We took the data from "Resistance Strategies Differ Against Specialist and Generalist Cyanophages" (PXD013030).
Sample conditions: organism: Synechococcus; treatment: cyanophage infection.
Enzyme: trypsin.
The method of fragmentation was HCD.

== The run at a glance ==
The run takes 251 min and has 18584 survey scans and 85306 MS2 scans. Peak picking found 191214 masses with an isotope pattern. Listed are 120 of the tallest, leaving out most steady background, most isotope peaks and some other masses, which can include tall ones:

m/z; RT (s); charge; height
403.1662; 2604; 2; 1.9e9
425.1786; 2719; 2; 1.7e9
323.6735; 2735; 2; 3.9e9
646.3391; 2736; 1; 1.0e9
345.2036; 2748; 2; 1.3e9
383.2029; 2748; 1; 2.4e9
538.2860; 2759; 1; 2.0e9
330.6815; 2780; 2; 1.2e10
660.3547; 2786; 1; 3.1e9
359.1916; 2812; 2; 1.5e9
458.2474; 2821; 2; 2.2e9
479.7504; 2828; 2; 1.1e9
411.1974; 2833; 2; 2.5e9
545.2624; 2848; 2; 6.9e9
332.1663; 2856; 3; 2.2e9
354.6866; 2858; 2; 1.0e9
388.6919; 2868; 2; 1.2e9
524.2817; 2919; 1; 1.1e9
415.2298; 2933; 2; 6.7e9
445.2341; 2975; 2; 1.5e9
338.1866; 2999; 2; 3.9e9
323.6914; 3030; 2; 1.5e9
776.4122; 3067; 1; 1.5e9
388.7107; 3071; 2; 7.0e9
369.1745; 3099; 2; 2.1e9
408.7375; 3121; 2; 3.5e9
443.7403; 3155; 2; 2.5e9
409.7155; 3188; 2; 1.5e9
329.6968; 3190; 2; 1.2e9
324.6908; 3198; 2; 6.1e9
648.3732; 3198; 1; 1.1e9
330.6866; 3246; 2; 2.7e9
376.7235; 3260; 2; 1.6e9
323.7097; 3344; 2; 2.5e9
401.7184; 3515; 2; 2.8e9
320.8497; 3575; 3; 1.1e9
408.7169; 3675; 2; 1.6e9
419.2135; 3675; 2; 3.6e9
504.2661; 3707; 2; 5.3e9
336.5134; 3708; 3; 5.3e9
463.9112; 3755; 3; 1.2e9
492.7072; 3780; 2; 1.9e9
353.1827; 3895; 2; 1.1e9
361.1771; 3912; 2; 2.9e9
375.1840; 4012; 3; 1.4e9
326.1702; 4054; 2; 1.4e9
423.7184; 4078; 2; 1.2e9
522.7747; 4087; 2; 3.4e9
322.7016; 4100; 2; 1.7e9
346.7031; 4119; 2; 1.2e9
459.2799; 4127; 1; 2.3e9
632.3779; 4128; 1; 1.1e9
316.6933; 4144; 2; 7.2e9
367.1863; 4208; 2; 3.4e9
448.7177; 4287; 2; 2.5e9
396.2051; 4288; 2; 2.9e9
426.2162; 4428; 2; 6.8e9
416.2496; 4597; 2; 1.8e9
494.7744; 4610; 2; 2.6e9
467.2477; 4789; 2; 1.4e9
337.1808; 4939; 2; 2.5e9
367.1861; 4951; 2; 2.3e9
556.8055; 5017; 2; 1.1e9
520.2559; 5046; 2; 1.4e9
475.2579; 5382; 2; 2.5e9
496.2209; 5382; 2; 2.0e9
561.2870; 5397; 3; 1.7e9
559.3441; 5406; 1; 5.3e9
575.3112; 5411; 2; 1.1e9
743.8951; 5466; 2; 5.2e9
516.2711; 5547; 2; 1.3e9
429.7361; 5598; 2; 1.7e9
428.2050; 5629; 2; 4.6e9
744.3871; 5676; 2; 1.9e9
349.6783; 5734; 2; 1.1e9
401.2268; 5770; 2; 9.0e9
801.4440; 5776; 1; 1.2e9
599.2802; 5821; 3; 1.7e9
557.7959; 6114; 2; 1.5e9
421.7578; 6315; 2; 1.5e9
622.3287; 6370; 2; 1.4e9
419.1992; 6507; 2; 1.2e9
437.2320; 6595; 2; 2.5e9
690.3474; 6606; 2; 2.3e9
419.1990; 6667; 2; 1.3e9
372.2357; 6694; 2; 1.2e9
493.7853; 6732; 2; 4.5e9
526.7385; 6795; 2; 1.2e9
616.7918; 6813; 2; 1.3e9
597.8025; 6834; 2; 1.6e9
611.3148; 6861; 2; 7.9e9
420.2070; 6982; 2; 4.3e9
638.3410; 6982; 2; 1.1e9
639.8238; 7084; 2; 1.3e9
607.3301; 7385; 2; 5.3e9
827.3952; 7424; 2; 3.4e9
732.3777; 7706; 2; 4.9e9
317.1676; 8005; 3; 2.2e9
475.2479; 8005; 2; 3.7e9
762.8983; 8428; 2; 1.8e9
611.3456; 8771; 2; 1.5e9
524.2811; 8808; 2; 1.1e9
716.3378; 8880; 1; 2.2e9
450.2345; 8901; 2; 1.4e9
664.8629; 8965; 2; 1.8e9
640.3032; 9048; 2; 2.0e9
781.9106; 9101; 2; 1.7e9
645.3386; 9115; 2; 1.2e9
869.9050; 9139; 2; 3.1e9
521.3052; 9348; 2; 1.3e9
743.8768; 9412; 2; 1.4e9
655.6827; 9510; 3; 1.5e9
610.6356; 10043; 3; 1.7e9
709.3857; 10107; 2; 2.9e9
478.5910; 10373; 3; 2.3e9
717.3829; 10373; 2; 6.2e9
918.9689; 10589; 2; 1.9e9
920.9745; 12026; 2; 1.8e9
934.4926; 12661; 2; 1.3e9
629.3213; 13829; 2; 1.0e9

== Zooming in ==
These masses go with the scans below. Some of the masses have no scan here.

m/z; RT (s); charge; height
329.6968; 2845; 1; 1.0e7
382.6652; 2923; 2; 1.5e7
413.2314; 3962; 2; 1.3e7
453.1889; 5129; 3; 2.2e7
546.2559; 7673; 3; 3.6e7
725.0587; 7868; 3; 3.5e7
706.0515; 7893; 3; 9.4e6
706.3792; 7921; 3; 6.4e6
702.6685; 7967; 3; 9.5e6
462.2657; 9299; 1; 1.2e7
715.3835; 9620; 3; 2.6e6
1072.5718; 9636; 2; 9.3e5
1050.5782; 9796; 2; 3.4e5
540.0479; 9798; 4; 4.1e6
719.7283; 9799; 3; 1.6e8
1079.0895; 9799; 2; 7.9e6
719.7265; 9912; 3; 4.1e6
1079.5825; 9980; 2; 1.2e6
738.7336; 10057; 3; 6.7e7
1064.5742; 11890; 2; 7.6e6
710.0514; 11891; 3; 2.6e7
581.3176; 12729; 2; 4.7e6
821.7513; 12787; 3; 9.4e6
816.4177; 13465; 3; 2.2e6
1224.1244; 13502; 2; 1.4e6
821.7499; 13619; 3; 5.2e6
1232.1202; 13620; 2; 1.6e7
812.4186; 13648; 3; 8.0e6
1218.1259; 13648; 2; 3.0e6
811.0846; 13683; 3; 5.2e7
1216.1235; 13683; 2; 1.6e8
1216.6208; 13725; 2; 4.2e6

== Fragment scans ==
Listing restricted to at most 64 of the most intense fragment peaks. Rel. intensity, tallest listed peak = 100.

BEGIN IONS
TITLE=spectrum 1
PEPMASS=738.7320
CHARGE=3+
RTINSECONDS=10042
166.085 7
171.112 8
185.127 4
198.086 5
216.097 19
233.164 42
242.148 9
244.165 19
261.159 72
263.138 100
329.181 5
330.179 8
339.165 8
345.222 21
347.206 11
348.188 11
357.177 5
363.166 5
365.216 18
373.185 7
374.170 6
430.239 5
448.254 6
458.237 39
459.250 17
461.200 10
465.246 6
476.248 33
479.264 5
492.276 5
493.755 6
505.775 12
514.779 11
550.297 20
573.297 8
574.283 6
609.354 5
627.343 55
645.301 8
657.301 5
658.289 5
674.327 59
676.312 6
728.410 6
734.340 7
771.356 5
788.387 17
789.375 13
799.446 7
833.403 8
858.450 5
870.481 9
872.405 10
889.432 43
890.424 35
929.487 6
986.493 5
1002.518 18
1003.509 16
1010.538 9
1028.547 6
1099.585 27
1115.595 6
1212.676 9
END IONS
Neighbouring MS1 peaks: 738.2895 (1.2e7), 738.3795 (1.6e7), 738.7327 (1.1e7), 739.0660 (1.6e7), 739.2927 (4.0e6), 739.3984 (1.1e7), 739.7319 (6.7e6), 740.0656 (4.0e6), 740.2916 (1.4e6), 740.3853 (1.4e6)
ID: AVAIMK[Glutaryl]AASAALITNTNSQPK
Reliability: leaning
Matched peaks:
mz,ion
171.112,b2
242.148,b3
244.165,y2
329.181,int ITN
459.250,y4
479.264,b9^2
505.775,b10-H2O^2
514.779,b10^2
550.297,b11^2
573.297,y5
728.410,b6
771.356,y7-NH3
788.387,y7
799.446,b7
870.481,b8
872.405,y8-NH3
889.432,y8
1002.518,y9
1010.538,b10-H2O
1028.547,b10
1099.585,b11
1115.595,y10
1212.676,b12

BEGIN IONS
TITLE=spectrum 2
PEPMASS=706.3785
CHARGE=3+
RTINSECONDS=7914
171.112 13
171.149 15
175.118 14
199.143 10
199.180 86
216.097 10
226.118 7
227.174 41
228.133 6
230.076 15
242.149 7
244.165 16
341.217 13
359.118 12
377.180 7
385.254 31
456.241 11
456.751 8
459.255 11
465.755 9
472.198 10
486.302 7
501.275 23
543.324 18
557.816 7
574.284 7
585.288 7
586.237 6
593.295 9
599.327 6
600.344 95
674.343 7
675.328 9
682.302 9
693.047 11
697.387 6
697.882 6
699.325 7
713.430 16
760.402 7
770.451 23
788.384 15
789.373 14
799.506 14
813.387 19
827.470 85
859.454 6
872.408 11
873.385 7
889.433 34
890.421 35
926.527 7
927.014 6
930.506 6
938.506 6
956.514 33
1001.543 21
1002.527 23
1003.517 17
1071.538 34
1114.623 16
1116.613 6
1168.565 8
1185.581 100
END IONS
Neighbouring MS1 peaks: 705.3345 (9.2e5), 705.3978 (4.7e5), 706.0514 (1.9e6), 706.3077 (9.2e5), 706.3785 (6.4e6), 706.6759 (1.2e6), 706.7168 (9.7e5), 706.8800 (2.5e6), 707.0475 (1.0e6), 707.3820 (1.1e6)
ID: AVAIM[Oxidation]KAASAALITNTN[Deamidated]SQPK
Reliability: fairly confident
Close rivals: AVAIM[Oxidation]KAASAALITN[Deamidated]TNSQPK [doubtful]
Matched peaks, taking the likeliest candidate:
mz,ion
171.112,b2
242.149,b3
244.165,y2
456.751,b10-H2O^2
459.255,y4
465.755,b10^2
501.275,b11^2
557.816,b12^2
574.284,y5
675.328,y6
789.373,y7
872.408,y8-H2O
873.385,y8-NH3
890.421,y8
930.506,b10
1001.543,b11
1114.623,b12

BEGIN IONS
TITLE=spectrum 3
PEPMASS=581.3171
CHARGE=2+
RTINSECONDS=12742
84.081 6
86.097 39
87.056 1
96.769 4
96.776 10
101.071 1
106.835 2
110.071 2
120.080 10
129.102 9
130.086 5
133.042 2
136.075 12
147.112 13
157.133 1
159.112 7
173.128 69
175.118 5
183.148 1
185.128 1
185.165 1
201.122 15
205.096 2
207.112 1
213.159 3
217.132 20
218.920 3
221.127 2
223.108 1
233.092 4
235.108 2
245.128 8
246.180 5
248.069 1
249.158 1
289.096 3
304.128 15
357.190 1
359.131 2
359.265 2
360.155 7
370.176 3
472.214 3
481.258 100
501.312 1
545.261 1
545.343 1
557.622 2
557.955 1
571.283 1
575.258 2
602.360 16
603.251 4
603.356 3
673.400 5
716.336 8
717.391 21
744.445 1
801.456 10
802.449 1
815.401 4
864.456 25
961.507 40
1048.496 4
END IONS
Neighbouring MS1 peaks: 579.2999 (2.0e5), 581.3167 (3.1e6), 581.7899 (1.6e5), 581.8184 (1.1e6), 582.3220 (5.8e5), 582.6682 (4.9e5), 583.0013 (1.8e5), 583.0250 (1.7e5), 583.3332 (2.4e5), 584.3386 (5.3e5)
ID: SLPFDGWLVK
Reliability: confident
Matched peaks:
mz,ion
84.081,imm(K-NH3)
86.097,imm(L/I)
120.080,imm(F)
129.102,y1-H2O
130.086,y1-NH3
147.112,y1
173.128,a2
185.165,int LV-CO
201.122,b2
213.159,int LV
217.132,int PF-CO
245.128,int PF
246.180,y2
357.190,int GWL
359.131,int DGW
359.265,y3
360.155,int PFD
472.214,int DGWL
481.258,y8^2
545.343,y4
602.360,y5
603.251,int PFDGW
716.336,int PFDGWL
717.391,y6
864.456,y7
961.507,y8

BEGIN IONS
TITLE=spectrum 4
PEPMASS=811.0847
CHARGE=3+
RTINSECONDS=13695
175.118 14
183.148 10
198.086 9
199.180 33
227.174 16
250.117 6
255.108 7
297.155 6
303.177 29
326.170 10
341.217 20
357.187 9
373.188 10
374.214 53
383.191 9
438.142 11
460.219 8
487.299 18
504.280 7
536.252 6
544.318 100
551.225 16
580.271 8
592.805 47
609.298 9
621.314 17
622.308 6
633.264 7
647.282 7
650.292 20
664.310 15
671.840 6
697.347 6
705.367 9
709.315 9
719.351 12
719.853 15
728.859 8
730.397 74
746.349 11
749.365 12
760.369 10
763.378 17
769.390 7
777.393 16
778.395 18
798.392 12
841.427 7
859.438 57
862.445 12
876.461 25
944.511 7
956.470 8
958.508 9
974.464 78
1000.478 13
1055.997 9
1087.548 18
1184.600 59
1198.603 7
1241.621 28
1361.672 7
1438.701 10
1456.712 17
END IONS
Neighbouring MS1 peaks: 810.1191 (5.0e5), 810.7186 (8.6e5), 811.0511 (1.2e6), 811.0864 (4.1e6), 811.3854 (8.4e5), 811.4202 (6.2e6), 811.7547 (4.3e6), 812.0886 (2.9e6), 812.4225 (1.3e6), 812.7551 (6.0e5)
ID: LINYC[Carbamidomethyl]LVVGGTGPLDEWGIAGAR
Reliability: confident
Matched peaks:
mz,ion
175.118,y1
199.180,a2
227.174,b2
303.177,y3
326.170,int PLD
341.217,b3
357.187,y4-NH3
373.188,int C[Carbamidomethyl]LV
374.214,y4
383.191,int GPLD
438.142,int NYC[Carbamidomethyl]
487.299,y5
504.280,b4
536.252,int YC[Carbamidomethyl]LV
544.318,y6
551.225,int INYC[Carbamidomethyl]
592.805,y11^2
621.314,y12^2
647.282,b5-NH3
664.310,b5
671.840,y13^2
719.853,y15-H2O^2
728.859,y15^2
730.397,y7
760.369,b6-NH3
769.390,y16-H2O^2
777.393,b6
778.395,y16^2
841.427,y8-H2O
859.438,y8
876.461,b7
958.508,b8-NH3
974.464,y9
1087.548,y10
1184.600,y11
1241.621,y12
1438.701,y15-H2O
1456.712,y15

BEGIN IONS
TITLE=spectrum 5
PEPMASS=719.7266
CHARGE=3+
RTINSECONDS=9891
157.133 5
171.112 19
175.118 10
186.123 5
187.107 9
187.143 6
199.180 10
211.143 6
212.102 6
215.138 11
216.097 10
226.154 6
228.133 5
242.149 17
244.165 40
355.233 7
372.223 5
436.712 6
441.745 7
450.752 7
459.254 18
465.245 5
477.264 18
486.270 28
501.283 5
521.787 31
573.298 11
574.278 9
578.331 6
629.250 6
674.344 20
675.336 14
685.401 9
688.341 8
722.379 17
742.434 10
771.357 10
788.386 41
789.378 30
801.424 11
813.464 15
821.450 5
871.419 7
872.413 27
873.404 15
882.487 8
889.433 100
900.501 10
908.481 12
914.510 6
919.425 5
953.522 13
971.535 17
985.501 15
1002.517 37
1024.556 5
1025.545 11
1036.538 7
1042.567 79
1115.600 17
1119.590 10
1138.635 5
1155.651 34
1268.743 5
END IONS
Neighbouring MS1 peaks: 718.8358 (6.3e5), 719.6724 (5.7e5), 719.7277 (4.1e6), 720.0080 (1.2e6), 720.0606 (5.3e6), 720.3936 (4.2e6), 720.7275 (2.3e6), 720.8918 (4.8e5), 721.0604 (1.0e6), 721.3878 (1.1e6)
ID: AVAIMK[Carbamidomethyl]AASAALITNTNSQPK
Reliability: tentative
Close rivals: AVAIM[Carbamidomethyl]KAASAALITNTNSQPK [doubtful]
Matched peaks, taking the likeliest candidate:
mz,ion
171.112,b2
187.143,int IT-CO
215.138,int IT
216.097,int TN
226.154,y2-H2O
242.149,b3
244.165,y2
355.233,b4
372.223,y3
436.712,y8-NH3^2
441.745,b9-H2O^2
450.752,b9^2
459.254,y4
477.264,b10-H2O^2
486.270,b5
501.283,int AIMK[Carbamidomethyl]
521.787,b11^2
573.298,y5
578.331,b12^2
674.344,y6
685.401,b14^2
771.357,y7-NH3
788.386,y7
813.464,b8
871.419,y8-H2O
872.413,y8-NH3
882.487,b9-H2O
889.433,y8
900.501,b9
953.522,b10-H2O
971.535,b10
1002.517,y9
1024.556,b11-H2O
1025.545,b11-NH3
1042.567,b11
1115.600,y10
1155.651,b12
1268.743,b13

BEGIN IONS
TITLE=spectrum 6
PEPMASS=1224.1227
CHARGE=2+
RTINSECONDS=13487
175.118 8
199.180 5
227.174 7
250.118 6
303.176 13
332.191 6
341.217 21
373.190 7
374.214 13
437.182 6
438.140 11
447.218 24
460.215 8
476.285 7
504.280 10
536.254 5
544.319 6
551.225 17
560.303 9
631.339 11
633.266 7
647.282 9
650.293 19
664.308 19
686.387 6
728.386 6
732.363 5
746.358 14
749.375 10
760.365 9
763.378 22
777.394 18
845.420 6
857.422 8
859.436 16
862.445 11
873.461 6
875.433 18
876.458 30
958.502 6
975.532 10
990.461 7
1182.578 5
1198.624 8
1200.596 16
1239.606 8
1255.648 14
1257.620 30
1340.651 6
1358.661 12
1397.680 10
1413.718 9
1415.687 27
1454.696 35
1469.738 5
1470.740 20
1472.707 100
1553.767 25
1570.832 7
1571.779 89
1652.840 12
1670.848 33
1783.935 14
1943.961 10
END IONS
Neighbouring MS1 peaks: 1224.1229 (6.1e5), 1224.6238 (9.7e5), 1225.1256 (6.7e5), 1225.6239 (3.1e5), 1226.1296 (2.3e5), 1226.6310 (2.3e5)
Compared with scan 4, the neutral mass is about 16.00 Da heavier. Shared peaks include that scan's b4, b5, b6, b7, y1, y3, y4 and y6. Shifted by that mass: that scan's y8 to 875.433, y9 to 990.461, y11 to 1200.596, y12 to 1257.620, y15 to 1472.707.
ID: LINYC[Carbamidomethyl]LVVGGTGPLDEW[Oxidation]GIAGAR
Reliability: leaning
Matched peaks:
mz,ion
175.118,y1
199.180,a2
227.174,b2
303.176,y3
341.217,b3
373.190,int C[Carbamidomethyl]LV
374.214,y4
437.182,int YC[Carbamidomethyl]L
438.140,int NYC[Carbamidomethyl]
476.285,a4
504.280,b4
536.254,int YC[Carbamidomethyl]LV
544.319,y6
551.225,int INYC[Carbamidomethyl]
647.282,b5-NH3
664.308,b5
760.365,b6-NH3
777.394,b6
857.422,y8-H2O
859.436,b7-NH3
875.433,y8
876.458,b7
958.502,b8-NH3
975.532,b8
990.461,y9
1182.578,y11-H2O
1200.596,y11
1239.606,y12-H2O
1257.620,y12
1340.651,y13-H2O
1358.661,y13
1397.680,y14-H2O
1415.687,y14
1454.696,y15-H2O
1472.707,y15
1553.767,y16-H2O
1571.779,y16
1652.840,y17-H2O
1670.848,y17
1783.935,y18
1943.961,y19

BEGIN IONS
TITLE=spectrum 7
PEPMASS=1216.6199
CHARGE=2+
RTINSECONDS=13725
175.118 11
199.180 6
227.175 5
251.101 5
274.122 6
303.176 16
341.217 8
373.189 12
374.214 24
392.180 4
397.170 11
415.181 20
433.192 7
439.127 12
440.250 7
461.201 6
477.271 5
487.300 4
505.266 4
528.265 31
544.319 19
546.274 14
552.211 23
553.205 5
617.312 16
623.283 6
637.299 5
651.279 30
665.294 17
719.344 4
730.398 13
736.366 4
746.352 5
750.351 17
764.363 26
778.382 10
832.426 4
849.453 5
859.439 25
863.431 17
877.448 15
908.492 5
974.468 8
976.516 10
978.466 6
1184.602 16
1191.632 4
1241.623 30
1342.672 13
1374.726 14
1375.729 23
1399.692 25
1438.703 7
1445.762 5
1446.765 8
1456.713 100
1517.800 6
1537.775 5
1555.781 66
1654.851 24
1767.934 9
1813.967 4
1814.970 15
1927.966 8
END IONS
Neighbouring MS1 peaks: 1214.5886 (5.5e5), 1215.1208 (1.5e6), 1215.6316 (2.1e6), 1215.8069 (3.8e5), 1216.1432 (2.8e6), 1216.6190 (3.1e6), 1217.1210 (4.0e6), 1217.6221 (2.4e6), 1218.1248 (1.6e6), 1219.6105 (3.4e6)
Against scan 4, this peptide measures about 0.99 Da heavier. The peaks in common include that scan's y5, y6, y7, y8, y9, y11, y12 and y15. Shifted by that mass: that scan's b4 to 505.266, b5 to 665.294, b6 to 778.382, b7 to 877.448.
ID: LIN[Deamidated]YC[Carbamidomethyl]LVVGGTGPLDEWGIAGAR
Reliability: leaning
Matched peaks:
mz,ion
175.118,y1
199.180,a2
227.175,b2
274.122,int C[Carbamidomethyl]L
303.176,y3
373.189,int C[Carbamidomethyl]LV
374.214,y4
392.180,int IN[Deamidated]Y
439.127,int N[Deamidated]YC[Carbamidomethyl]
477.271,a4
487.300,y5
505.266,b4
544.319,y6
552.211,int IN[Deamidated]YC[Carbamidomethyl]
637.299,a5
665.294,b5
730.398,y7
778.382,b6
849.453,a7
859.439,y8
877.448,b7
974.468,y9
976.516,b8
1184.602,y11
1241.623,y12
1342.672,y13
1399.692,y14
1438.703,y15-H2O
1456.713,y15
1537.775,y16-H2O
1555.781,y16
1654.851,y17
1767.934,y18
1927.966,y19

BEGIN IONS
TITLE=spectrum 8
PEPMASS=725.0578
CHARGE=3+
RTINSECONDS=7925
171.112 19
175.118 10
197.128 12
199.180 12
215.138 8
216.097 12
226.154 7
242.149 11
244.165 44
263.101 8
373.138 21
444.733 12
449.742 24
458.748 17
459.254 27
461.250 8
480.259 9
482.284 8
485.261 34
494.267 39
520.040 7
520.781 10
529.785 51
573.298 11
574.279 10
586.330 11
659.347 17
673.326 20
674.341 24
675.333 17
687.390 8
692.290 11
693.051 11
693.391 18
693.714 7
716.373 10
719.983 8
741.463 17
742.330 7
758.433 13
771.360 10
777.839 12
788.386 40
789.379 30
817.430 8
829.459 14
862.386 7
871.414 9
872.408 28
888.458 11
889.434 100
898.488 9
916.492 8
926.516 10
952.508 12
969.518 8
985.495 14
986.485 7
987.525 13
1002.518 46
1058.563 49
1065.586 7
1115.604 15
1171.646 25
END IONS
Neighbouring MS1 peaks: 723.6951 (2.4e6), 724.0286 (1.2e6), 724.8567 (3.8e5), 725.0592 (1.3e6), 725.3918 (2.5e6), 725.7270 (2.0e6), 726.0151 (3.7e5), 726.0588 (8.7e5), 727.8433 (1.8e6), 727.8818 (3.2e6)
Compared with scan 2, this peptide measures about 56.04 Da heavier. The peaks in common include scan 2's b2, b3, y2 and y4.
ID: AVAIM[Oxidation]K[Carbamidomethyl]AASAALITNTNSQPK
Reliability: leaning
Matched peaks:
mz,ion
171.112,b2
197.128,int IT-H2O
215.138,int IT
216.097,int TN
226.154,y2-H2O
242.149,b3
244.165,y2
449.742,b9-H2O^2
458.748,b9^2
459.254,y4
485.261,b10-H2O^2
494.267,b10^2
520.781,b11-H2O^2
529.785,b11^2
573.298,y5
586.330,b12^2
674.341,y6
687.390,b6
693.391,b14^2
771.360,y7-NH3
788.386,y7
829.459,b8
872.408,y8-NH3
889.434,y8
916.492,b9
969.518,b10-H2O
985.495,y9-NH3
987.525,b10
1002.518,y9
1058.563,b11
1115.604,y10
1171.646,b12

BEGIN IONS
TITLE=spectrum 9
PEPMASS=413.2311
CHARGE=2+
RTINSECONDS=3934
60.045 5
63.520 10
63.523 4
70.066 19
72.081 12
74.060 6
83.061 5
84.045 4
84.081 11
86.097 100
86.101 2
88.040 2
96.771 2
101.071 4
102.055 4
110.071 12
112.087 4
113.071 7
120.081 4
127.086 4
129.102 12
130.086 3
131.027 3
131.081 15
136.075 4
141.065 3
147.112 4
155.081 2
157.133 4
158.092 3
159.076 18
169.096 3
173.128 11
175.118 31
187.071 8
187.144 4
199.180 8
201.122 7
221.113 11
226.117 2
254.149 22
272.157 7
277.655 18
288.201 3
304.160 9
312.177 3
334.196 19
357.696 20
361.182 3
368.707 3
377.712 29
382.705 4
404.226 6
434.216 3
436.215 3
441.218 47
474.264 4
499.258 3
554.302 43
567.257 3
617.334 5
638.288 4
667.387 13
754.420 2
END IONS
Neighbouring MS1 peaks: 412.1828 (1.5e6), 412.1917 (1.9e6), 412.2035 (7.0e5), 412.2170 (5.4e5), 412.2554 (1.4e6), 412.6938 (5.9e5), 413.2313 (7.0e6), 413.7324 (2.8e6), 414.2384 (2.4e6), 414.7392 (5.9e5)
ID: SAIIEHR
Reliability: fairly confident
Matched peaks:
mz,ion
60.045,a1
84.045,imm(E-H2O)
86.097,imm(L/I)
102.055,imm(E)
110.071,imm(H)
112.087,imm(R-NH3)
131.081,a2
141.065,b2-H2O
158.092,y1-NH3
159.076,b2
175.118,y1
254.149,b3-H2O
272.157,b3
277.655,y4^2
312.177,y2
334.196,y5^2
404.226,precursor-H2O^2
441.218,y3
554.302,y4
667.387,y5

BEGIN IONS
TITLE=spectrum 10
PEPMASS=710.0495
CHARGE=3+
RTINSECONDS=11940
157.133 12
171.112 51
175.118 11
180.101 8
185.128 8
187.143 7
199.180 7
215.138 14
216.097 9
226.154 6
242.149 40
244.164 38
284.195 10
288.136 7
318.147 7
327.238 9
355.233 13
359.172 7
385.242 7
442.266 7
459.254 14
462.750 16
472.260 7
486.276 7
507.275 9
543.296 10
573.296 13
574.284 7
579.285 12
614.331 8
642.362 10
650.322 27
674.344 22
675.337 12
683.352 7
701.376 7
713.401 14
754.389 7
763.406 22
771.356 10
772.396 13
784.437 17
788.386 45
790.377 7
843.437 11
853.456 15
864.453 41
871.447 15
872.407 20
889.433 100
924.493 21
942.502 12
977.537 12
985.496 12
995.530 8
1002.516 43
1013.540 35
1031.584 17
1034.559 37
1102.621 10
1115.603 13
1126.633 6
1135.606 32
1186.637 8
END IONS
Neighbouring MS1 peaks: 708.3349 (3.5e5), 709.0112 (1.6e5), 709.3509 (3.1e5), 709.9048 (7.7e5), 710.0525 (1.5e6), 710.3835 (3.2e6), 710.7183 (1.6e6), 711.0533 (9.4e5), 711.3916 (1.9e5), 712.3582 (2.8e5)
Relative to scan 2, the neutral mass is about 11.01 Da heavier. The peaks in common include that scan's b2, b3, y2 and y4.
ID: AVAIMK[Formyl]AASAALITNTNSQPK
Reliability: fairly confident
Matched peaks:
mz,ion
157.133,int AI-CO
171.112,b2
185.128,int AI
187.143,int IT-CO
215.138,int IT
216.097,int TN
226.154,y2-H2O
242.149,b3
244.164,y2
284.195,int VAI
288.136,int MK[Formyl]
327.238,a4
355.233,b4
359.172,int MK[Formyl]A
442.266,int LITN
459.254,y4
462.750,b10-H2O^2
472.260,int AIMK[Formyl]
486.276,b5
507.275,b11^2
573.296,y5
642.362,b6
674.344,y6
713.401,b7
771.356,y7-NH3
784.437,b8
788.386,y7
853.456,b9-H2O
872.407,y8-NH3
889.433,y8
924.493,b10-H2O
942.502,b10
985.496,y9-NH3
995.530,b11-H2O
1002.516,y9
1013.540,b11
1115.603,y10
1126.633,b12
1186.637,y11

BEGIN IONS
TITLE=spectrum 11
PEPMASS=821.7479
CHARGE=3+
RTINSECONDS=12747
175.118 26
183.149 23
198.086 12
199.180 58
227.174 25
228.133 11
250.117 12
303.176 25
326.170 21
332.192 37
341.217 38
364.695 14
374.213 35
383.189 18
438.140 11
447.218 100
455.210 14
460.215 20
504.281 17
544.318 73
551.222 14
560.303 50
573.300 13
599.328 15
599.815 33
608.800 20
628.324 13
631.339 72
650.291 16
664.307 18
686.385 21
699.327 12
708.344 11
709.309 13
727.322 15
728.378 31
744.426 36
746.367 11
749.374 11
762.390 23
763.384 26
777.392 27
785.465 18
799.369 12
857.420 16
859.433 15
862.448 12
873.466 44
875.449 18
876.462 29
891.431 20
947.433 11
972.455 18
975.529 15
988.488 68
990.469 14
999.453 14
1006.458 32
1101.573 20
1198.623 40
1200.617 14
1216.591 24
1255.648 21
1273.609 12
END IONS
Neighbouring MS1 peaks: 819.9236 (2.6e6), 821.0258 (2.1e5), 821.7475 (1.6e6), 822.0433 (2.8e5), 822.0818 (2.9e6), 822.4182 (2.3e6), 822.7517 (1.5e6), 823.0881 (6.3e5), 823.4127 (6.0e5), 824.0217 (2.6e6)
Compared with scan 4, the neutral mass is about 31.99 Da heavier. Recurring here: scan 4's b4, b5, b6, b7, y1, y3, y4 and y6. Shifted by that mass, divided by the ion's charge: scan 4's y7 to 762.390, y8 to 891.431, y9 to 1006.458, y11 to 1216.591, y11^2 to 608.800.
ID: LINYC[Carbamidomethyl]LVVGGTGPLDEW[Dioxidation]GIAGAR
Reliability: fairly confident
Matched peaks:
mz,ion
175.118,y1
199.180,a2
227.174,b2
303.176,y3
326.170,int PLD
341.217,b3
374.213,y4
383.189,int GPLD
438.140,int NYC[Carbamidomethyl]
455.210,int PLDE
460.215,int W[Dioxidation]GIA
504.281,b4
544.318,y6
551.222,int INYC[Carbamidomethyl]
608.800,y11^2
664.307,b5
708.344,y20^3
762.390,y7
777.392,b6
859.433,b7-NH3
876.462,b7
891.431,y8
975.529,b8
1006.458,y9
1216.591,y11
1273.609,y12

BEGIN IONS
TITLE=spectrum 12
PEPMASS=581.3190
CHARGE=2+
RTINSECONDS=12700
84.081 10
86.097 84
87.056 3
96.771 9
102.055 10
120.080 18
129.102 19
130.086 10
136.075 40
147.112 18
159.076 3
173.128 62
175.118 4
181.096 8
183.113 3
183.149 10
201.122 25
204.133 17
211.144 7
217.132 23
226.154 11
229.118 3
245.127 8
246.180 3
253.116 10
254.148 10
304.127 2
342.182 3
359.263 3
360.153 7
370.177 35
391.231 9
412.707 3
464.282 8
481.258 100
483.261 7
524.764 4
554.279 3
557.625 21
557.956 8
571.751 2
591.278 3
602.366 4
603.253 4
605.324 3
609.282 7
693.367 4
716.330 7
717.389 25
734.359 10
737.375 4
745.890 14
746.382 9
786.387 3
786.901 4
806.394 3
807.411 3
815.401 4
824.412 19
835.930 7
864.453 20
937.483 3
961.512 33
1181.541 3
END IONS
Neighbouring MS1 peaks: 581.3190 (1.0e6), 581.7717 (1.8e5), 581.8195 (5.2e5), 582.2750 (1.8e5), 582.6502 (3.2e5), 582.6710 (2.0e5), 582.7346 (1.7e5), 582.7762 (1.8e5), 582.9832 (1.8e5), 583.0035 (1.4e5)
Same precursor as scan 3. Recurring here: scan 3's y1, y2, y3, y5, y6, y7, y8 and y8^2.
ID: SLPFDGWLVK
Reliability: confident
Matched peaks:
mz,ion
84.081,imm(K-NH3)
86.097,imm(L/I)
120.080,imm(F)
129.102,y1-H2O
130.086,y1-NH3
147.112,y1
173.128,a2
183.113,b2-H2O
183.149,int LP-CO
201.122,b2
211.144,int LP
217.132,int PF-CO
245.127,int PF
246.180,y2
359.263,y3
360.153,int PFD
481.258,y8^2
602.366,y5
603.253,int PFDGW
717.389,y6
864.453,y7
961.512,y8

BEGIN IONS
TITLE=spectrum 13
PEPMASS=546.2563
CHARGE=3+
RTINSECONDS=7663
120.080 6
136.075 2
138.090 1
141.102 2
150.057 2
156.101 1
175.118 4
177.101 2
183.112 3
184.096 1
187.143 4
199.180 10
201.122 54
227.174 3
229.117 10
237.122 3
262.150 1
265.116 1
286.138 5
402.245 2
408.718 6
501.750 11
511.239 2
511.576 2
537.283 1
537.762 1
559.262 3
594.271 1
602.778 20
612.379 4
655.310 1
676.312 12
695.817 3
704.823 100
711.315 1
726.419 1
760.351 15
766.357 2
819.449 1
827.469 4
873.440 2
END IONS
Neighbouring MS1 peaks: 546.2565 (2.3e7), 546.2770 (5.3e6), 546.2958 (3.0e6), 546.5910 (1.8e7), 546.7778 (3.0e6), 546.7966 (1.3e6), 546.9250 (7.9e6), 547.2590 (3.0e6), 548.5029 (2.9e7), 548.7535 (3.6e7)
ID: DLGFSDADREENIR
Reliability: confident
Matched peaks:
mz,ion
120.080,imm(F)
175.118,y1
201.122,a2
229.117,b2
286.138,b3
402.245,y3
408.718,y6^2
501.750,y8^2
559.262,y9^2
594.271,y10-NH3^2
602.778,y10^2
676.312,y11^2
695.817,y12-H2O^2
704.823,y12^2

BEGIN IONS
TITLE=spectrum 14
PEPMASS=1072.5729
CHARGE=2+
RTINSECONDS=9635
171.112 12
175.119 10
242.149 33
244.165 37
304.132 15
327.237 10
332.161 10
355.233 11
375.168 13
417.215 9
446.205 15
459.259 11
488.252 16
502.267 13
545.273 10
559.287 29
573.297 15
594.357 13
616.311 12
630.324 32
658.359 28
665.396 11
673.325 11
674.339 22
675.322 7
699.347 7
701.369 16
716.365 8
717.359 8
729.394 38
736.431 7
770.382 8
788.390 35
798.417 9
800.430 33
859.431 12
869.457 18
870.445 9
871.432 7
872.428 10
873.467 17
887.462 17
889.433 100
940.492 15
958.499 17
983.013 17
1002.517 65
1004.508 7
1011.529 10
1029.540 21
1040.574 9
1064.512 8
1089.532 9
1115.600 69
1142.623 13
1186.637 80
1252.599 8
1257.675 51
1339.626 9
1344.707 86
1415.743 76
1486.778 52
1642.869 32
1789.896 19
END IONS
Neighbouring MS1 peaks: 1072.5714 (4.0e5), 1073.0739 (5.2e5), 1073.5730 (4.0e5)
Against scan 10, the neutral mass is about 16.00 Da heavier. Shared peaks include that scan's y4, y5, y6, y7, y8, y9, y10 and y11. Moved by the same mass: that scan's b6 to 658.359, b7 to 729.394, b8 to 800.430, b10 to 958.499, b11 to 1029.540.
ID: AVAIM[Oxidation]K[Formyl]AASAALITNTNSQPK
Reliability: fairly confident
Matched peaks:
mz,ion
171.112,b2
242.149,b3
244.165,y2
304.132,int M[Oxidation]K[Formyl]
327.237,a4
332.161,int AIM[Oxidation]
355.233,b4
375.168,int M[Oxidation]K[Formyl]A
417.215,int IM[Oxidation]K[Formyl]
446.205,int M[Oxidation]K[Formyl]AA
459.259,y4
488.252,int AIM[Oxidation]K[Formyl]
502.267,b5
573.297,y5
594.357,b6-CH4SO
658.359,b6
665.396,b7-CH4SO
674.339,y6
729.394,b7
736.431,b8-CH4SO
770.382,y7-H2O
788.390,y7
800.430,b8
869.457,b9-H2O
887.462,b9
889.433,y8
940.492,b10-H2O
958.499,b10
1002.517,y9
1011.529,b11-H2O
1029.540,b11
1040.574,precursor-CH4SO^2
1115.600,y10
1142.623,b12
1186.637,y11
1257.675,y12
1344.707,y13
1415.743,y14
1486.778,y15
1642.869,y16
1789.896,y17

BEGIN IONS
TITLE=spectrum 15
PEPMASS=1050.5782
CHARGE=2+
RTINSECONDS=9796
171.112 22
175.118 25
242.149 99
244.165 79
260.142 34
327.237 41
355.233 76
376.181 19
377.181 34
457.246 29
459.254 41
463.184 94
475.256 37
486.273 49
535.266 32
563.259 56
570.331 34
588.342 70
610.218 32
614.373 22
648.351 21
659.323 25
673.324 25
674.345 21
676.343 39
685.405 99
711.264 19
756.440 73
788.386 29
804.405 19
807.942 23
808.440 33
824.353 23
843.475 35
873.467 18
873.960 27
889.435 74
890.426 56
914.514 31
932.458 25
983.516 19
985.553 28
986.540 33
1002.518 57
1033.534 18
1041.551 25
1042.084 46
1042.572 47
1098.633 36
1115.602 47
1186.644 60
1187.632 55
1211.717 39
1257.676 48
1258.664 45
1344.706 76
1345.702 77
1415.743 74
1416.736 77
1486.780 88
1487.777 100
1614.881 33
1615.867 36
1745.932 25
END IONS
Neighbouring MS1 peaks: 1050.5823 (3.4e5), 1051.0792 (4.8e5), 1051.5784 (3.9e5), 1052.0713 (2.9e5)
Against scan 10, this peptide measures about 27.98 Da lighter. Shared peaks include scan 10's y2, y4, y6, y7, y8, y9, y10 and y11. Moved by the same mass: scan 10's b6 to 614.373, b7 to 685.405, b8 to 756.440, b10 to 914.514, b11 to 985.553.
ID: AVAIMKAASAALITNTNSQPK
Reliability: confident
Matched peaks:
mz,ion
171.112,b2
242.149,b3
244.165,y2
260.142,int MK
327.237,a4
355.233,b4
459.254,y4
486.273,b5
614.373,b6
674.345,y6
685.405,b7
756.440,b8
788.386,y7
807.942,y16^2
808.440,y16^2+i
843.475,b9
873.467,y17^2
889.435,y8
914.514,b10
985.553,b11
1002.518,y9
1098.633,b12
1115.602,y10
1186.644,y11
1211.717,b13
1257.676,y12
1344.706,y13
1345.702,y13+i
1415.743,y14
1416.736,y14+i
1486.780,y15
1487.777,y15+i
1614.881,y16
1745.932,y17

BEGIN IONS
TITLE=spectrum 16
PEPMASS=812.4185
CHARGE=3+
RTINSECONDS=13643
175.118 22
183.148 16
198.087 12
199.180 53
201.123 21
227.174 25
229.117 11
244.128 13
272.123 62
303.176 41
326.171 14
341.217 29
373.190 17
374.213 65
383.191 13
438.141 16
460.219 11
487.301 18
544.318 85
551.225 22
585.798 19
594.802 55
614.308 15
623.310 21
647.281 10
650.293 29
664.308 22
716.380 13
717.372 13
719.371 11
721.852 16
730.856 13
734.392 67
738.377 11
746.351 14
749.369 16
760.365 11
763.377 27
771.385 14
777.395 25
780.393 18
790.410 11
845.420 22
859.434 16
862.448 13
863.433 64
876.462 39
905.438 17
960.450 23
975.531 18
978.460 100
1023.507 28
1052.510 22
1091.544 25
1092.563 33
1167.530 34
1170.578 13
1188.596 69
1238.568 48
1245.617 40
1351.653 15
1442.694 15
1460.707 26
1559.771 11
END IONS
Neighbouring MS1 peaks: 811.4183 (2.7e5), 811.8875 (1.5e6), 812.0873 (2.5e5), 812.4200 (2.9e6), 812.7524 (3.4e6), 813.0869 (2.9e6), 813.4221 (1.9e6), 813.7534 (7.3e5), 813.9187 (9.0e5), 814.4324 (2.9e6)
Against scan 4, this peptide measures about 4.00 Da heavier. Shared peaks include scan 4's b5, b6, b7, y1, y3, y4, y5 and y6. Shifted by that mass: that scan's y7 to 734.392, y8 to 863.433, y9 to 978.460, y10 to 1091.544, y11 to 1188.596.
ID: LINYC[Carbamidomethyl]LVVGGTGPLDEW[Trp->Kynurenin]GIAGAR
Reliability: fairly confident
Matched peaks:
mz,ion
175.118,y1
199.180,a2
201.123,int LD-CO
227.174,b2
229.117,int LD
303.176,y3
326.171,int PLD
341.217,b3
373.190,int C[Carbamidomethyl]LV
374.213,y4
383.191,int GPLD
438.141,int NYC[Carbamidomethyl]
487.301,y5
544.318,y6
551.225,int INYC[Carbamidomethyl]
585.798,y11-H2O^2
594.802,y11^2
614.308,y12-H2O^2
623.310,y12^2
647.281,b5-NH3
664.308,b5
721.852,y15-H2O^2
730.856,y15^2
734.392,y7
760.365,b6-NH3
771.385,y16-H2O^2
777.395,b6
780.393,y16^2
845.420,y8-H2O
859.434,b7-NH3
863.433,y8
876.462,b7
960.450,y9-H2O
975.531,b8
978.460,y9
1091.544,y10
1170.578,y11-H2O
1188.596,y11
1245.617,y12
1442.694,y15-H2O
1460.707,y15
1559.771,y16

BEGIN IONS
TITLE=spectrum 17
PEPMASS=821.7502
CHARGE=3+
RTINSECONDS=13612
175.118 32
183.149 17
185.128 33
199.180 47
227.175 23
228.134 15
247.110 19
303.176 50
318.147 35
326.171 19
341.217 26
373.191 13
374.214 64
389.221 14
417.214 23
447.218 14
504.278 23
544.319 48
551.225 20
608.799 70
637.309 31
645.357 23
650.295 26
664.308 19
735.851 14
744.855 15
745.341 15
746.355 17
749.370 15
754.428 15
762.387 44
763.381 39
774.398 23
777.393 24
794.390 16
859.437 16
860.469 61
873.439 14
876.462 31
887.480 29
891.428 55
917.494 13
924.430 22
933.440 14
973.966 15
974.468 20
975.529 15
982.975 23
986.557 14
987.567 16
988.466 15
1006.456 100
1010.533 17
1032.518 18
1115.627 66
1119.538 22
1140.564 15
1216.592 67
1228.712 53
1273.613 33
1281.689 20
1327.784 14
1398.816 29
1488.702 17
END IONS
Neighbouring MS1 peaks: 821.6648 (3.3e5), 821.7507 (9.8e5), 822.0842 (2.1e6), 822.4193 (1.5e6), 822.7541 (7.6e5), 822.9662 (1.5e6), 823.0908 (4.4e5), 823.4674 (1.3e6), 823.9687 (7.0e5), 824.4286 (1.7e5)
The same precursor as scan 11, but 14 min later. Shared peaks include scan 11's y4, y6, y7, y8, y9, y11, y11^2 and y12.
ID: LINYC[Carbamidomethyl]LVVGGTGPLDEW[Dioxidation]GIAGAR
Reliability: fairly confident
Matched peaks:
mz,ion
175.118,y1
185.128,int IA
199.180,a2
227.175,b2
228.134,int IN
303.176,y3
326.171,int PLD
341.217,b3
373.191,int C[Carbamidomethyl]LV
374.214,y4
504.278,b4
544.319,y6
551.225,int INYC[Carbamidomethyl]
608.799,y11^2
637.309,y12^2
664.308,b5
735.851,y15-H2O^2
744.855,y15^2
746.355,y21^3
762.387,y7
777.393,b6
794.390,y16^2
859.437,b7-NH3
876.462,b7
891.428,y8
975.529,b8
1006.456,y9
1119.538,y10
1216.592,y11
1273.613,y12
1488.702,y15

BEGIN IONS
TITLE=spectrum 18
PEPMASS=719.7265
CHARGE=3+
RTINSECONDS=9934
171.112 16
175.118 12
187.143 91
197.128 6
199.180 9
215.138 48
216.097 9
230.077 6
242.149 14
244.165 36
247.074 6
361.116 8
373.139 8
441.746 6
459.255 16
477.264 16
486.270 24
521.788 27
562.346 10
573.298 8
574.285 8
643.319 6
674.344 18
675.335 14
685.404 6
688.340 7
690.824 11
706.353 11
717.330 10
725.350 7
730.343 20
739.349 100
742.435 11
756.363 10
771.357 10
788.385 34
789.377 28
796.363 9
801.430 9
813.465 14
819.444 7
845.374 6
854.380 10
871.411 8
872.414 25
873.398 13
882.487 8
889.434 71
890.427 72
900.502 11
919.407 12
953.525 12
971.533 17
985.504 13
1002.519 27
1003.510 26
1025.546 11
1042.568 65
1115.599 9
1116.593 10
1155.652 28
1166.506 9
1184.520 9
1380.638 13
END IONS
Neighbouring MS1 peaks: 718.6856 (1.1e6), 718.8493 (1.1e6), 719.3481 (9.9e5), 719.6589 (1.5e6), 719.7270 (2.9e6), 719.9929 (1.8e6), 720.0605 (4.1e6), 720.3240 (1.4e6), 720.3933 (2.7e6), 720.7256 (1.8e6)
ID: AVAIMK[Carbamidomethyl]AASAALITNTNSQPK
Reliability: doubtful
Close rivals: AVAIM[Carbamidomethyl]KAASAALITNTNSQPK [doubtful]
Matched peaks, taking the likeliest candidate:
mz,ion
171.112,b2
187.143,int IT-CO
197.128,int IT-H2O
215.138,int IT
216.097,int TN
242.149,b3
244.165,y2
441.746,b9-H2O^2
459.255,y4
477.264,b10-H2O^2
486.270,b5
521.788,b11^2
573.298,y5
674.344,y6
771.357,y7-NH3
788.385,y7
813.465,b8
872.414,y8-NH3
882.487,b9-H2O
889.434,y8
900.502,b9
953.525,b10-H2O
971.533,b10
1002.519,y9
1025.546,b11-NH3
1042.568,b11
1115.599,y10
1116.593,y10+i
1155.652,b12

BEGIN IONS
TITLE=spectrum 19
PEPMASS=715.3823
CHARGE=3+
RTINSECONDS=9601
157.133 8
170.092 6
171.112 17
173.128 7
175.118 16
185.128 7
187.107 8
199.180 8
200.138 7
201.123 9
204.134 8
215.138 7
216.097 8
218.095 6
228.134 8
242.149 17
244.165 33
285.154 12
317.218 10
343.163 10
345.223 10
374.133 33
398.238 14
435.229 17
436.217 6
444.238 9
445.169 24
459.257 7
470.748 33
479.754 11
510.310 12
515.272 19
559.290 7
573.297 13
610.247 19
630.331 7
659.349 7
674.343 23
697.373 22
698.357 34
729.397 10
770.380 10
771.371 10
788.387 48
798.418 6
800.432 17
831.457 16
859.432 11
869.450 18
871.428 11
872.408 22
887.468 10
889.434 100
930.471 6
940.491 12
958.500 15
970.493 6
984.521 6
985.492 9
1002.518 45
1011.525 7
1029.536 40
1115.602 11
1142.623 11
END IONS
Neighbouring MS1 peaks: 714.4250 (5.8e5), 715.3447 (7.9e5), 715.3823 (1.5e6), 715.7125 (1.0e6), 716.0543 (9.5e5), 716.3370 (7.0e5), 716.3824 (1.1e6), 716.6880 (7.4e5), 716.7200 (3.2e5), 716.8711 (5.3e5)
ID: AVAIM[Oxidation]K[Formyl]AASAALITNTNSQPK
Reliability: tentative
Matched peaks:
mz,ion
157.133,int AI-CO
171.112,b2
185.128,int AI
200.138,int K[Formyl]A-CO
215.138,int IT
216.097,int TN
228.134,int K[Formyl]A
242.149,b3
244.165,y2
435.229,b9-H2O^2
436.217,y8-H2O^2
444.238,b9^2
459.257,y4
470.748,b10-H2O^2
479.754,b10^2
515.272,b11^2
573.297,y5
674.343,y6
729.397,b7
770.380,y7-H2O
788.387,y7
800.432,b8
869.450,b9-H2O
871.428,y8-H2O
872.408,y8-NH3
887.468,b9
889.434,y8
940.491,b10-H2O
958.500,b10
985.492,y9-NH3
1002.518,y9
1011.525,b11-H2O
1029.536,b11
1115.602,y10
1142.623,b12

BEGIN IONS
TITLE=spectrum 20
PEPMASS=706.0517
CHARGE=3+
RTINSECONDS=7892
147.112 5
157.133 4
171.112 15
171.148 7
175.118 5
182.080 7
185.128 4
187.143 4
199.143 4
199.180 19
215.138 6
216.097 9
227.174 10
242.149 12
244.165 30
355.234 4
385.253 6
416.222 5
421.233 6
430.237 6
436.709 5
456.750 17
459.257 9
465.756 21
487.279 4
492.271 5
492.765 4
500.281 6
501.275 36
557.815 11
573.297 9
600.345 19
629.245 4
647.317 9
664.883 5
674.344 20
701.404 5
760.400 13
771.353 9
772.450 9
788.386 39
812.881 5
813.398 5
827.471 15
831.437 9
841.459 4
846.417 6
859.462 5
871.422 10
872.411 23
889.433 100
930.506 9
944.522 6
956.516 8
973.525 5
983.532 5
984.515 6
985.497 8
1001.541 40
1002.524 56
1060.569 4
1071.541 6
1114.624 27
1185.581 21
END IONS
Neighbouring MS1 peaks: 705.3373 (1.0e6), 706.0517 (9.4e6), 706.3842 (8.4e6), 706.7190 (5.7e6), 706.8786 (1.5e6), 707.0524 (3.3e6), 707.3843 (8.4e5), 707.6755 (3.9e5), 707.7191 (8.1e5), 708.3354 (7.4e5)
Against scan 2, the neutral mass is about 0.98 Da lighter. Shared peaks include that scan's b10, b10^2, b11, b11^2, b12, b12^2, y2 and y4. Shifted by that mass: scan 2's y5 to 573.297, y6 to 674.344, y7 to 788.386, y8 to 889.433.
ID: AVAIM[Oxidation]KAASAALITNTNSQPK
Reliability: confident
Matched peaks:
mz,ion
147.112,y1
157.133,int AI-CO
171.112,b2
185.128,int AI
187.143,int IT-CO
199.180,int LI-CO
215.138,int IT
216.097,int TN
227.174,int LI
242.149,b3
244.165,y2
355.234,b4
421.233,b9-H2O^2
430.237,b9^2
436.709,y8-NH3^2
456.750,b10-H2O^2
459.257,y4
465.756,b10^2
492.271,b11-H2O^2
492.765,b11-NH3^2
501.275,b11^2
557.815,b12^2
573.297,y5
664.883,b14^2
674.344,y6
701.404,b7
771.353,y7-NH3
788.386,y7
841.459,b9-H2O
859.462,b9
871.422,y8-H2O
872.411,y8-NH3
889.433,y8
930.506,b10
973.525,y19^2
983.532,b11-H2O
984.515,b11-NH3
985.497,y9-NH3
1001.541,b11
1002.524,y9
1114.624,b12

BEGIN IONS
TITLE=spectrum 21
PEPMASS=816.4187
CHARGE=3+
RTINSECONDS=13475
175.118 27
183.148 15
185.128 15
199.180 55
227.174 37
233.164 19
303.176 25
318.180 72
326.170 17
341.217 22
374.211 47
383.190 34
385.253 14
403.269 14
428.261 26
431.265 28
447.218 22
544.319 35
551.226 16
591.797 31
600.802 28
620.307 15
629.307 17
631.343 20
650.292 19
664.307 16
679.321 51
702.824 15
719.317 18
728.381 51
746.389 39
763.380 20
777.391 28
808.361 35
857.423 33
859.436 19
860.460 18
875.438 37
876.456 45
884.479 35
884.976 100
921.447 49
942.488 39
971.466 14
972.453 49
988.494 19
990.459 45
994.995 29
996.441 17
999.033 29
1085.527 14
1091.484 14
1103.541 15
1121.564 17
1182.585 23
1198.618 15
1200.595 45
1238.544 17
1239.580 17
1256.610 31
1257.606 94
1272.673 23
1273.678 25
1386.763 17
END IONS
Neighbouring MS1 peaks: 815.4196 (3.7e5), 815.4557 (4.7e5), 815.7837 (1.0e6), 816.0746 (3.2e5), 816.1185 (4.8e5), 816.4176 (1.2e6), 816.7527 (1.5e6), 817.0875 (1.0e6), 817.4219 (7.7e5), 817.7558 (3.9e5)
Relative to scan 4, the neutral mass is about 16.00 Da heavier. The peaks in common include scan 4's b3, b5, b6, b7, y1, y3, y4 and y6. Shifted by that mass: scan 4's y7 to 746.389, y8 to 875.438, y9 to 990.459, y10 to 1103.541, y11 to 1200.595.
ID: LINYC[Carbamidomethyl]LVVGGTGPLDEW[Oxidation]GIAGAR
Reliability: leaning
Matched peaks:
mz,ion
175.118,y1
185.128,int IA
199.180,a2
227.174,b2
303.176,y3
326.170,int PLD
341.217,b3
374.211,y4
383.190,int GPLD
544.319,y6
551.226,int INYC[Carbamidomethyl]
591.797,y11-H2O^2
600.802,y11^2
620.307,y12-H2O^2
629.307,y12^2
664.307,b5
746.389,y7
777.391,b6
857.423,y8-H2O
859.436,b7-NH3
875.438,y8
876.456,b7
972.453,y9-H2O
990.459,y9
1085.527,y10-H2O
1103.541,y10
1182.585,y11-H2O
1200.595,y11
1257.606,y12

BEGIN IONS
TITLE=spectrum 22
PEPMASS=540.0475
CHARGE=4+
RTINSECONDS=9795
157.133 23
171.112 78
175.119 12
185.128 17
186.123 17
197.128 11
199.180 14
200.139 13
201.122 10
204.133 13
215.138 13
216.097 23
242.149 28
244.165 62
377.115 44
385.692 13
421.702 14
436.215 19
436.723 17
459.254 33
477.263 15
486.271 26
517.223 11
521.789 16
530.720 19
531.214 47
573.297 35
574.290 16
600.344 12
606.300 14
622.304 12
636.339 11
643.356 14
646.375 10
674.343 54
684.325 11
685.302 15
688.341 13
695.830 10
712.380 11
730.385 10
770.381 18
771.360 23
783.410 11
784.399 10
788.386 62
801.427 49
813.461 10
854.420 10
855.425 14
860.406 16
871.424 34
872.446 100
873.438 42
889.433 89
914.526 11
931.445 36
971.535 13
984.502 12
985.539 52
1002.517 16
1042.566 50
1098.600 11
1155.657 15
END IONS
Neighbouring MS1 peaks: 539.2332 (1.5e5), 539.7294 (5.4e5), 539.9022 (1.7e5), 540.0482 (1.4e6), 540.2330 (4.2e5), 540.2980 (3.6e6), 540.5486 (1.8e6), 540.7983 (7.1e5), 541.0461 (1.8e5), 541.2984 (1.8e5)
Relative to scan 15, this peptide measures about 57.02 Da heavier. Shared peaks include that scan's b3, b5, y2, y4, y6, y7, y8 and y9. Shifted by that mass: that scan's b8 to 813.461, b10 to 971.535, b11 to 1042.566, b12 to 1155.657.
ID: AVAIMK[Carbamidomethyl]AASAALITNTNSQPK
Reliability: tentative
Close rivals: AVAIM[Carbamidomethyl]KAASAALITNTNSQPK [doubtful]
Matched peaks, taking the likeliest candidate:
mz,ion
157.133,int AI-CO
171.112,b2
185.128,int AI
197.128,int IT-H2O
215.138,int IT
216.097,int TN
242.149,b3
244.165,y2
385.692,y7-H2O^2
436.215,y8-H2O^2
459.254,y4
477.263,b10-H2O^2
486.271,b5
521.789,b11^2
573.297,y5
674.343,y6
770.381,y7-H2O
771.360,y7-NH3
788.386,y7
813.461,b8
871.424,y8-H2O
889.433,y8
971.535,b10
984.502,y9-H2O
1002.517,y9
1042.566,b11
1155.657,b12

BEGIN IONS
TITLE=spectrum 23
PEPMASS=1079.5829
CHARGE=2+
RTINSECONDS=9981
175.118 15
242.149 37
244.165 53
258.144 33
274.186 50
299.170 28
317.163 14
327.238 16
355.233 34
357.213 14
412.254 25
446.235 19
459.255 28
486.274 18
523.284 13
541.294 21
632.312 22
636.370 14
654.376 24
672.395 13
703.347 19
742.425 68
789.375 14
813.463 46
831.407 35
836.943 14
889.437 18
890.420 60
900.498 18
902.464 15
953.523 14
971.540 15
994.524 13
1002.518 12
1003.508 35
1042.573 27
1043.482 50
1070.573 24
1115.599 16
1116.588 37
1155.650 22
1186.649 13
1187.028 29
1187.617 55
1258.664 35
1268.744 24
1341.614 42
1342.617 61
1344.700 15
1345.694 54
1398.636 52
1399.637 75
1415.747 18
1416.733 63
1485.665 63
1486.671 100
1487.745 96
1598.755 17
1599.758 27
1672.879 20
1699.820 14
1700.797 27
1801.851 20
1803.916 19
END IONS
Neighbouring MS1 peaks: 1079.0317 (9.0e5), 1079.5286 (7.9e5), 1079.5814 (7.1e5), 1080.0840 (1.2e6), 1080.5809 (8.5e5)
Relative to scan 15, this peptide measures about 58.01 Da heavier. Shared peaks include scan 15's y2, y4, y8, y9, y10, y11, y13 and y14. Moved by the same mass, divided by the ion's charge: scan 15's y16 to 1672.879, y16^2 to 836.943, y17 to 1803.916, y17^2 to 902.464.
ID: AVAIMK[Carboxymethyl]AASAALITNTNSQPK
Reliability: leaning
Matched peaks:
mz,ion
242.149,b3
244.165,y2
327.238,a4
355.233,b4
459.255,y4
486.274,b5
836.943,y16^2
889.437,y8
902.464,y17^2
994.524,y19^2
1002.518,y9
1070.573,precursor-H2O^2
1115.599,y10
1186.649,y11
1344.700,y13
1415.747,y14
1672.879,y16
1803.916,y17

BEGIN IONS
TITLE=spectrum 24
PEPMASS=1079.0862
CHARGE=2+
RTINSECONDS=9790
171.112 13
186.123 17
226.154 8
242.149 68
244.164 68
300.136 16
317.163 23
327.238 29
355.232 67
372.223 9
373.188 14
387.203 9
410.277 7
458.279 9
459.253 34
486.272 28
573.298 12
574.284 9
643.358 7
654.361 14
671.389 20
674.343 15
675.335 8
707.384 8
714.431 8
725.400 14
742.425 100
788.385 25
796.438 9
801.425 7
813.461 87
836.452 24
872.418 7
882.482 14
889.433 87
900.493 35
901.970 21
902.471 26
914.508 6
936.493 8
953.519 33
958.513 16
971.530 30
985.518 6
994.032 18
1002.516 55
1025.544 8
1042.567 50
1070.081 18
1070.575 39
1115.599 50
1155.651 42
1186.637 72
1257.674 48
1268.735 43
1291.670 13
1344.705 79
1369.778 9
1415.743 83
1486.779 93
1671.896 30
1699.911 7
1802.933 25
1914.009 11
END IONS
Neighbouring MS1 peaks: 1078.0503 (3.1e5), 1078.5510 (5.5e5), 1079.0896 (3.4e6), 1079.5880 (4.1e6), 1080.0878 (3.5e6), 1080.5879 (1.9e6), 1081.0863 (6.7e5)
Against scan 15, this peptide measures about 57.02 Da heavier. Shared peaks include that scan's y8, y9, y10, y11, y12, y13, y14 and y15. Moved by the same mass: scan 15's b6 to 671.389, b7 to 742.425, b8 to 813.461, b9 to 900.493, b10 to 971.530.
ID: AVAIMK[Carbamidomethyl]AASAALITNTNSQPK
Reliability: fairly confident
Matched peaks:
mz,ion
171.112,b2
226.154,y2-H2O
242.149,b3
244.164,y2
317.163,int MK[Carbamidomethyl]
327.238,a4
355.232,b4
372.223,y3
458.279,a5
459.253,y4
486.272,b5
573.298,y5
654.361,b6-NH3
671.389,b6
674.343,y6
714.431,a7
725.400,b7-NH3
742.425,b7
788.385,y7
796.438,b8-NH3
813.461,b8
836.452,y16^2
882.482,b9-H2O
889.433,y8
900.493,b9
901.970,y17^2
902.471,y17^2+i
953.519,b10-H2O
958.513,y18^2
971.530,b10
985.518,y19-NH3^2
994.032,y19^2
1002.516,y9
1025.544,b11-NH3
1042.567,b11
1070.081,precursor-H2O^2
1070.575,precursor-NH3^2
1115.599,y10
1155.651,b12
1186.637,y11
1257.674,y12
1268.735,b13
1344.705,y13
1369.778,b14
1415.743,y14
1486.779,y15
1671.896,y16
1802.933,y17
1914.009,b19

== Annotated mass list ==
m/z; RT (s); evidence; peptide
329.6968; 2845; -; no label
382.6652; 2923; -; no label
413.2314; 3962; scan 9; SAIIEHR
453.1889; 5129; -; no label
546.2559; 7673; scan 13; DLGFSDADREENIR
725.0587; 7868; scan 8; AVAIM[Oxidation]K[Carbamidomethyl]AASAALITNTNSQPK (uncertain)
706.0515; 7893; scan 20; AVAIM[Oxidation]KAASAALITNTNSQPK
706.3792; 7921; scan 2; AVAIM[Oxidation]KAASAALITNTN[Deamidated]SQPK (site uncertain)
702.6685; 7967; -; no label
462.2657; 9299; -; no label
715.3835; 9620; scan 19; AVAIM[Oxidation]K[Formyl]AASAALITNTNSQPK (only a guess)
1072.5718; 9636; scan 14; AVAIM[Oxidation]K[Formyl]AASAALITNTNSQPK
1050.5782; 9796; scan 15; AVAIMKAASAALITNTNSQPK
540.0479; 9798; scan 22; AVAIMK[Carbamidomethyl]AASAALITNTNSQPK (uncertain)
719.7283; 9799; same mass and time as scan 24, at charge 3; AVAIMK[Carbamidomethyl]AASAALITNTNSQPK
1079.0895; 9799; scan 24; AVAIMK[Carbamidomethyl]AASAALITNTNSQPK
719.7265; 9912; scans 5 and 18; AVAIMK[Carbamidomethyl]AASAALITNTNSQPK (only a guess)
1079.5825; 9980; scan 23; AVAIMK[Carboxymethyl]AASAALITNTNSQPK (uncertain)
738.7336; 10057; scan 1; AVAIMK[Glutaryl]AASAALITNTNSQPK (uncertain)
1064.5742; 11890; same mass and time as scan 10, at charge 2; AVAIMK[Formyl]AASAALITNTNSQPK
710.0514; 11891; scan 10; AVAIMK[Formyl]AASAALITNTNSQPK
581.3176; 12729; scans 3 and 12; SLPFDGWLVK
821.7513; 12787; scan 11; LINYC[Carbamidomethyl]LVVGGTGPLDEW[Dioxidation]GIAGAR
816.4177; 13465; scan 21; LINYC[Carbamidomethyl]LVVGGTGPLDEW[Oxidation]GIAGAR (uncertain)
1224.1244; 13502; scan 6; LINYC[Carbamidomethyl]LVVGGTGPLDEW[Oxidation]GIAGAR (uncertain)
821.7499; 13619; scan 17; LINYC[Carbamidomethyl]LVVGGTGPLDEW[Dioxidation]GIAGAR
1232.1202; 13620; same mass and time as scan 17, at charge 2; LINYC[Carbamidomethyl]LVVGGTGPLDEW[Dioxidation]GIAGAR
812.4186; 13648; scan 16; LINYC[Carbamidomethyl]LVVGGTGPLDEW[Trp->Kynurenin]GIAGAR
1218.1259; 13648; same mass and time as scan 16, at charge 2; LINYC[Carbamidomethyl]LVVGGTGPLDEW[Trp->Kynurenin]GIAGAR
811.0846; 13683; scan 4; LINYC[Carbamidomethyl]LVVGGTGPLDEWGIAGAR
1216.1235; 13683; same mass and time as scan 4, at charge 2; LINYC[Carbamidomethyl]LVVGGTGPLDEWGIAGAR
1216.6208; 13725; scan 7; LIN[Deamidated]YC[Carbamidomethyl]LVVGGTGPLDEWGIAGAR (uncertain)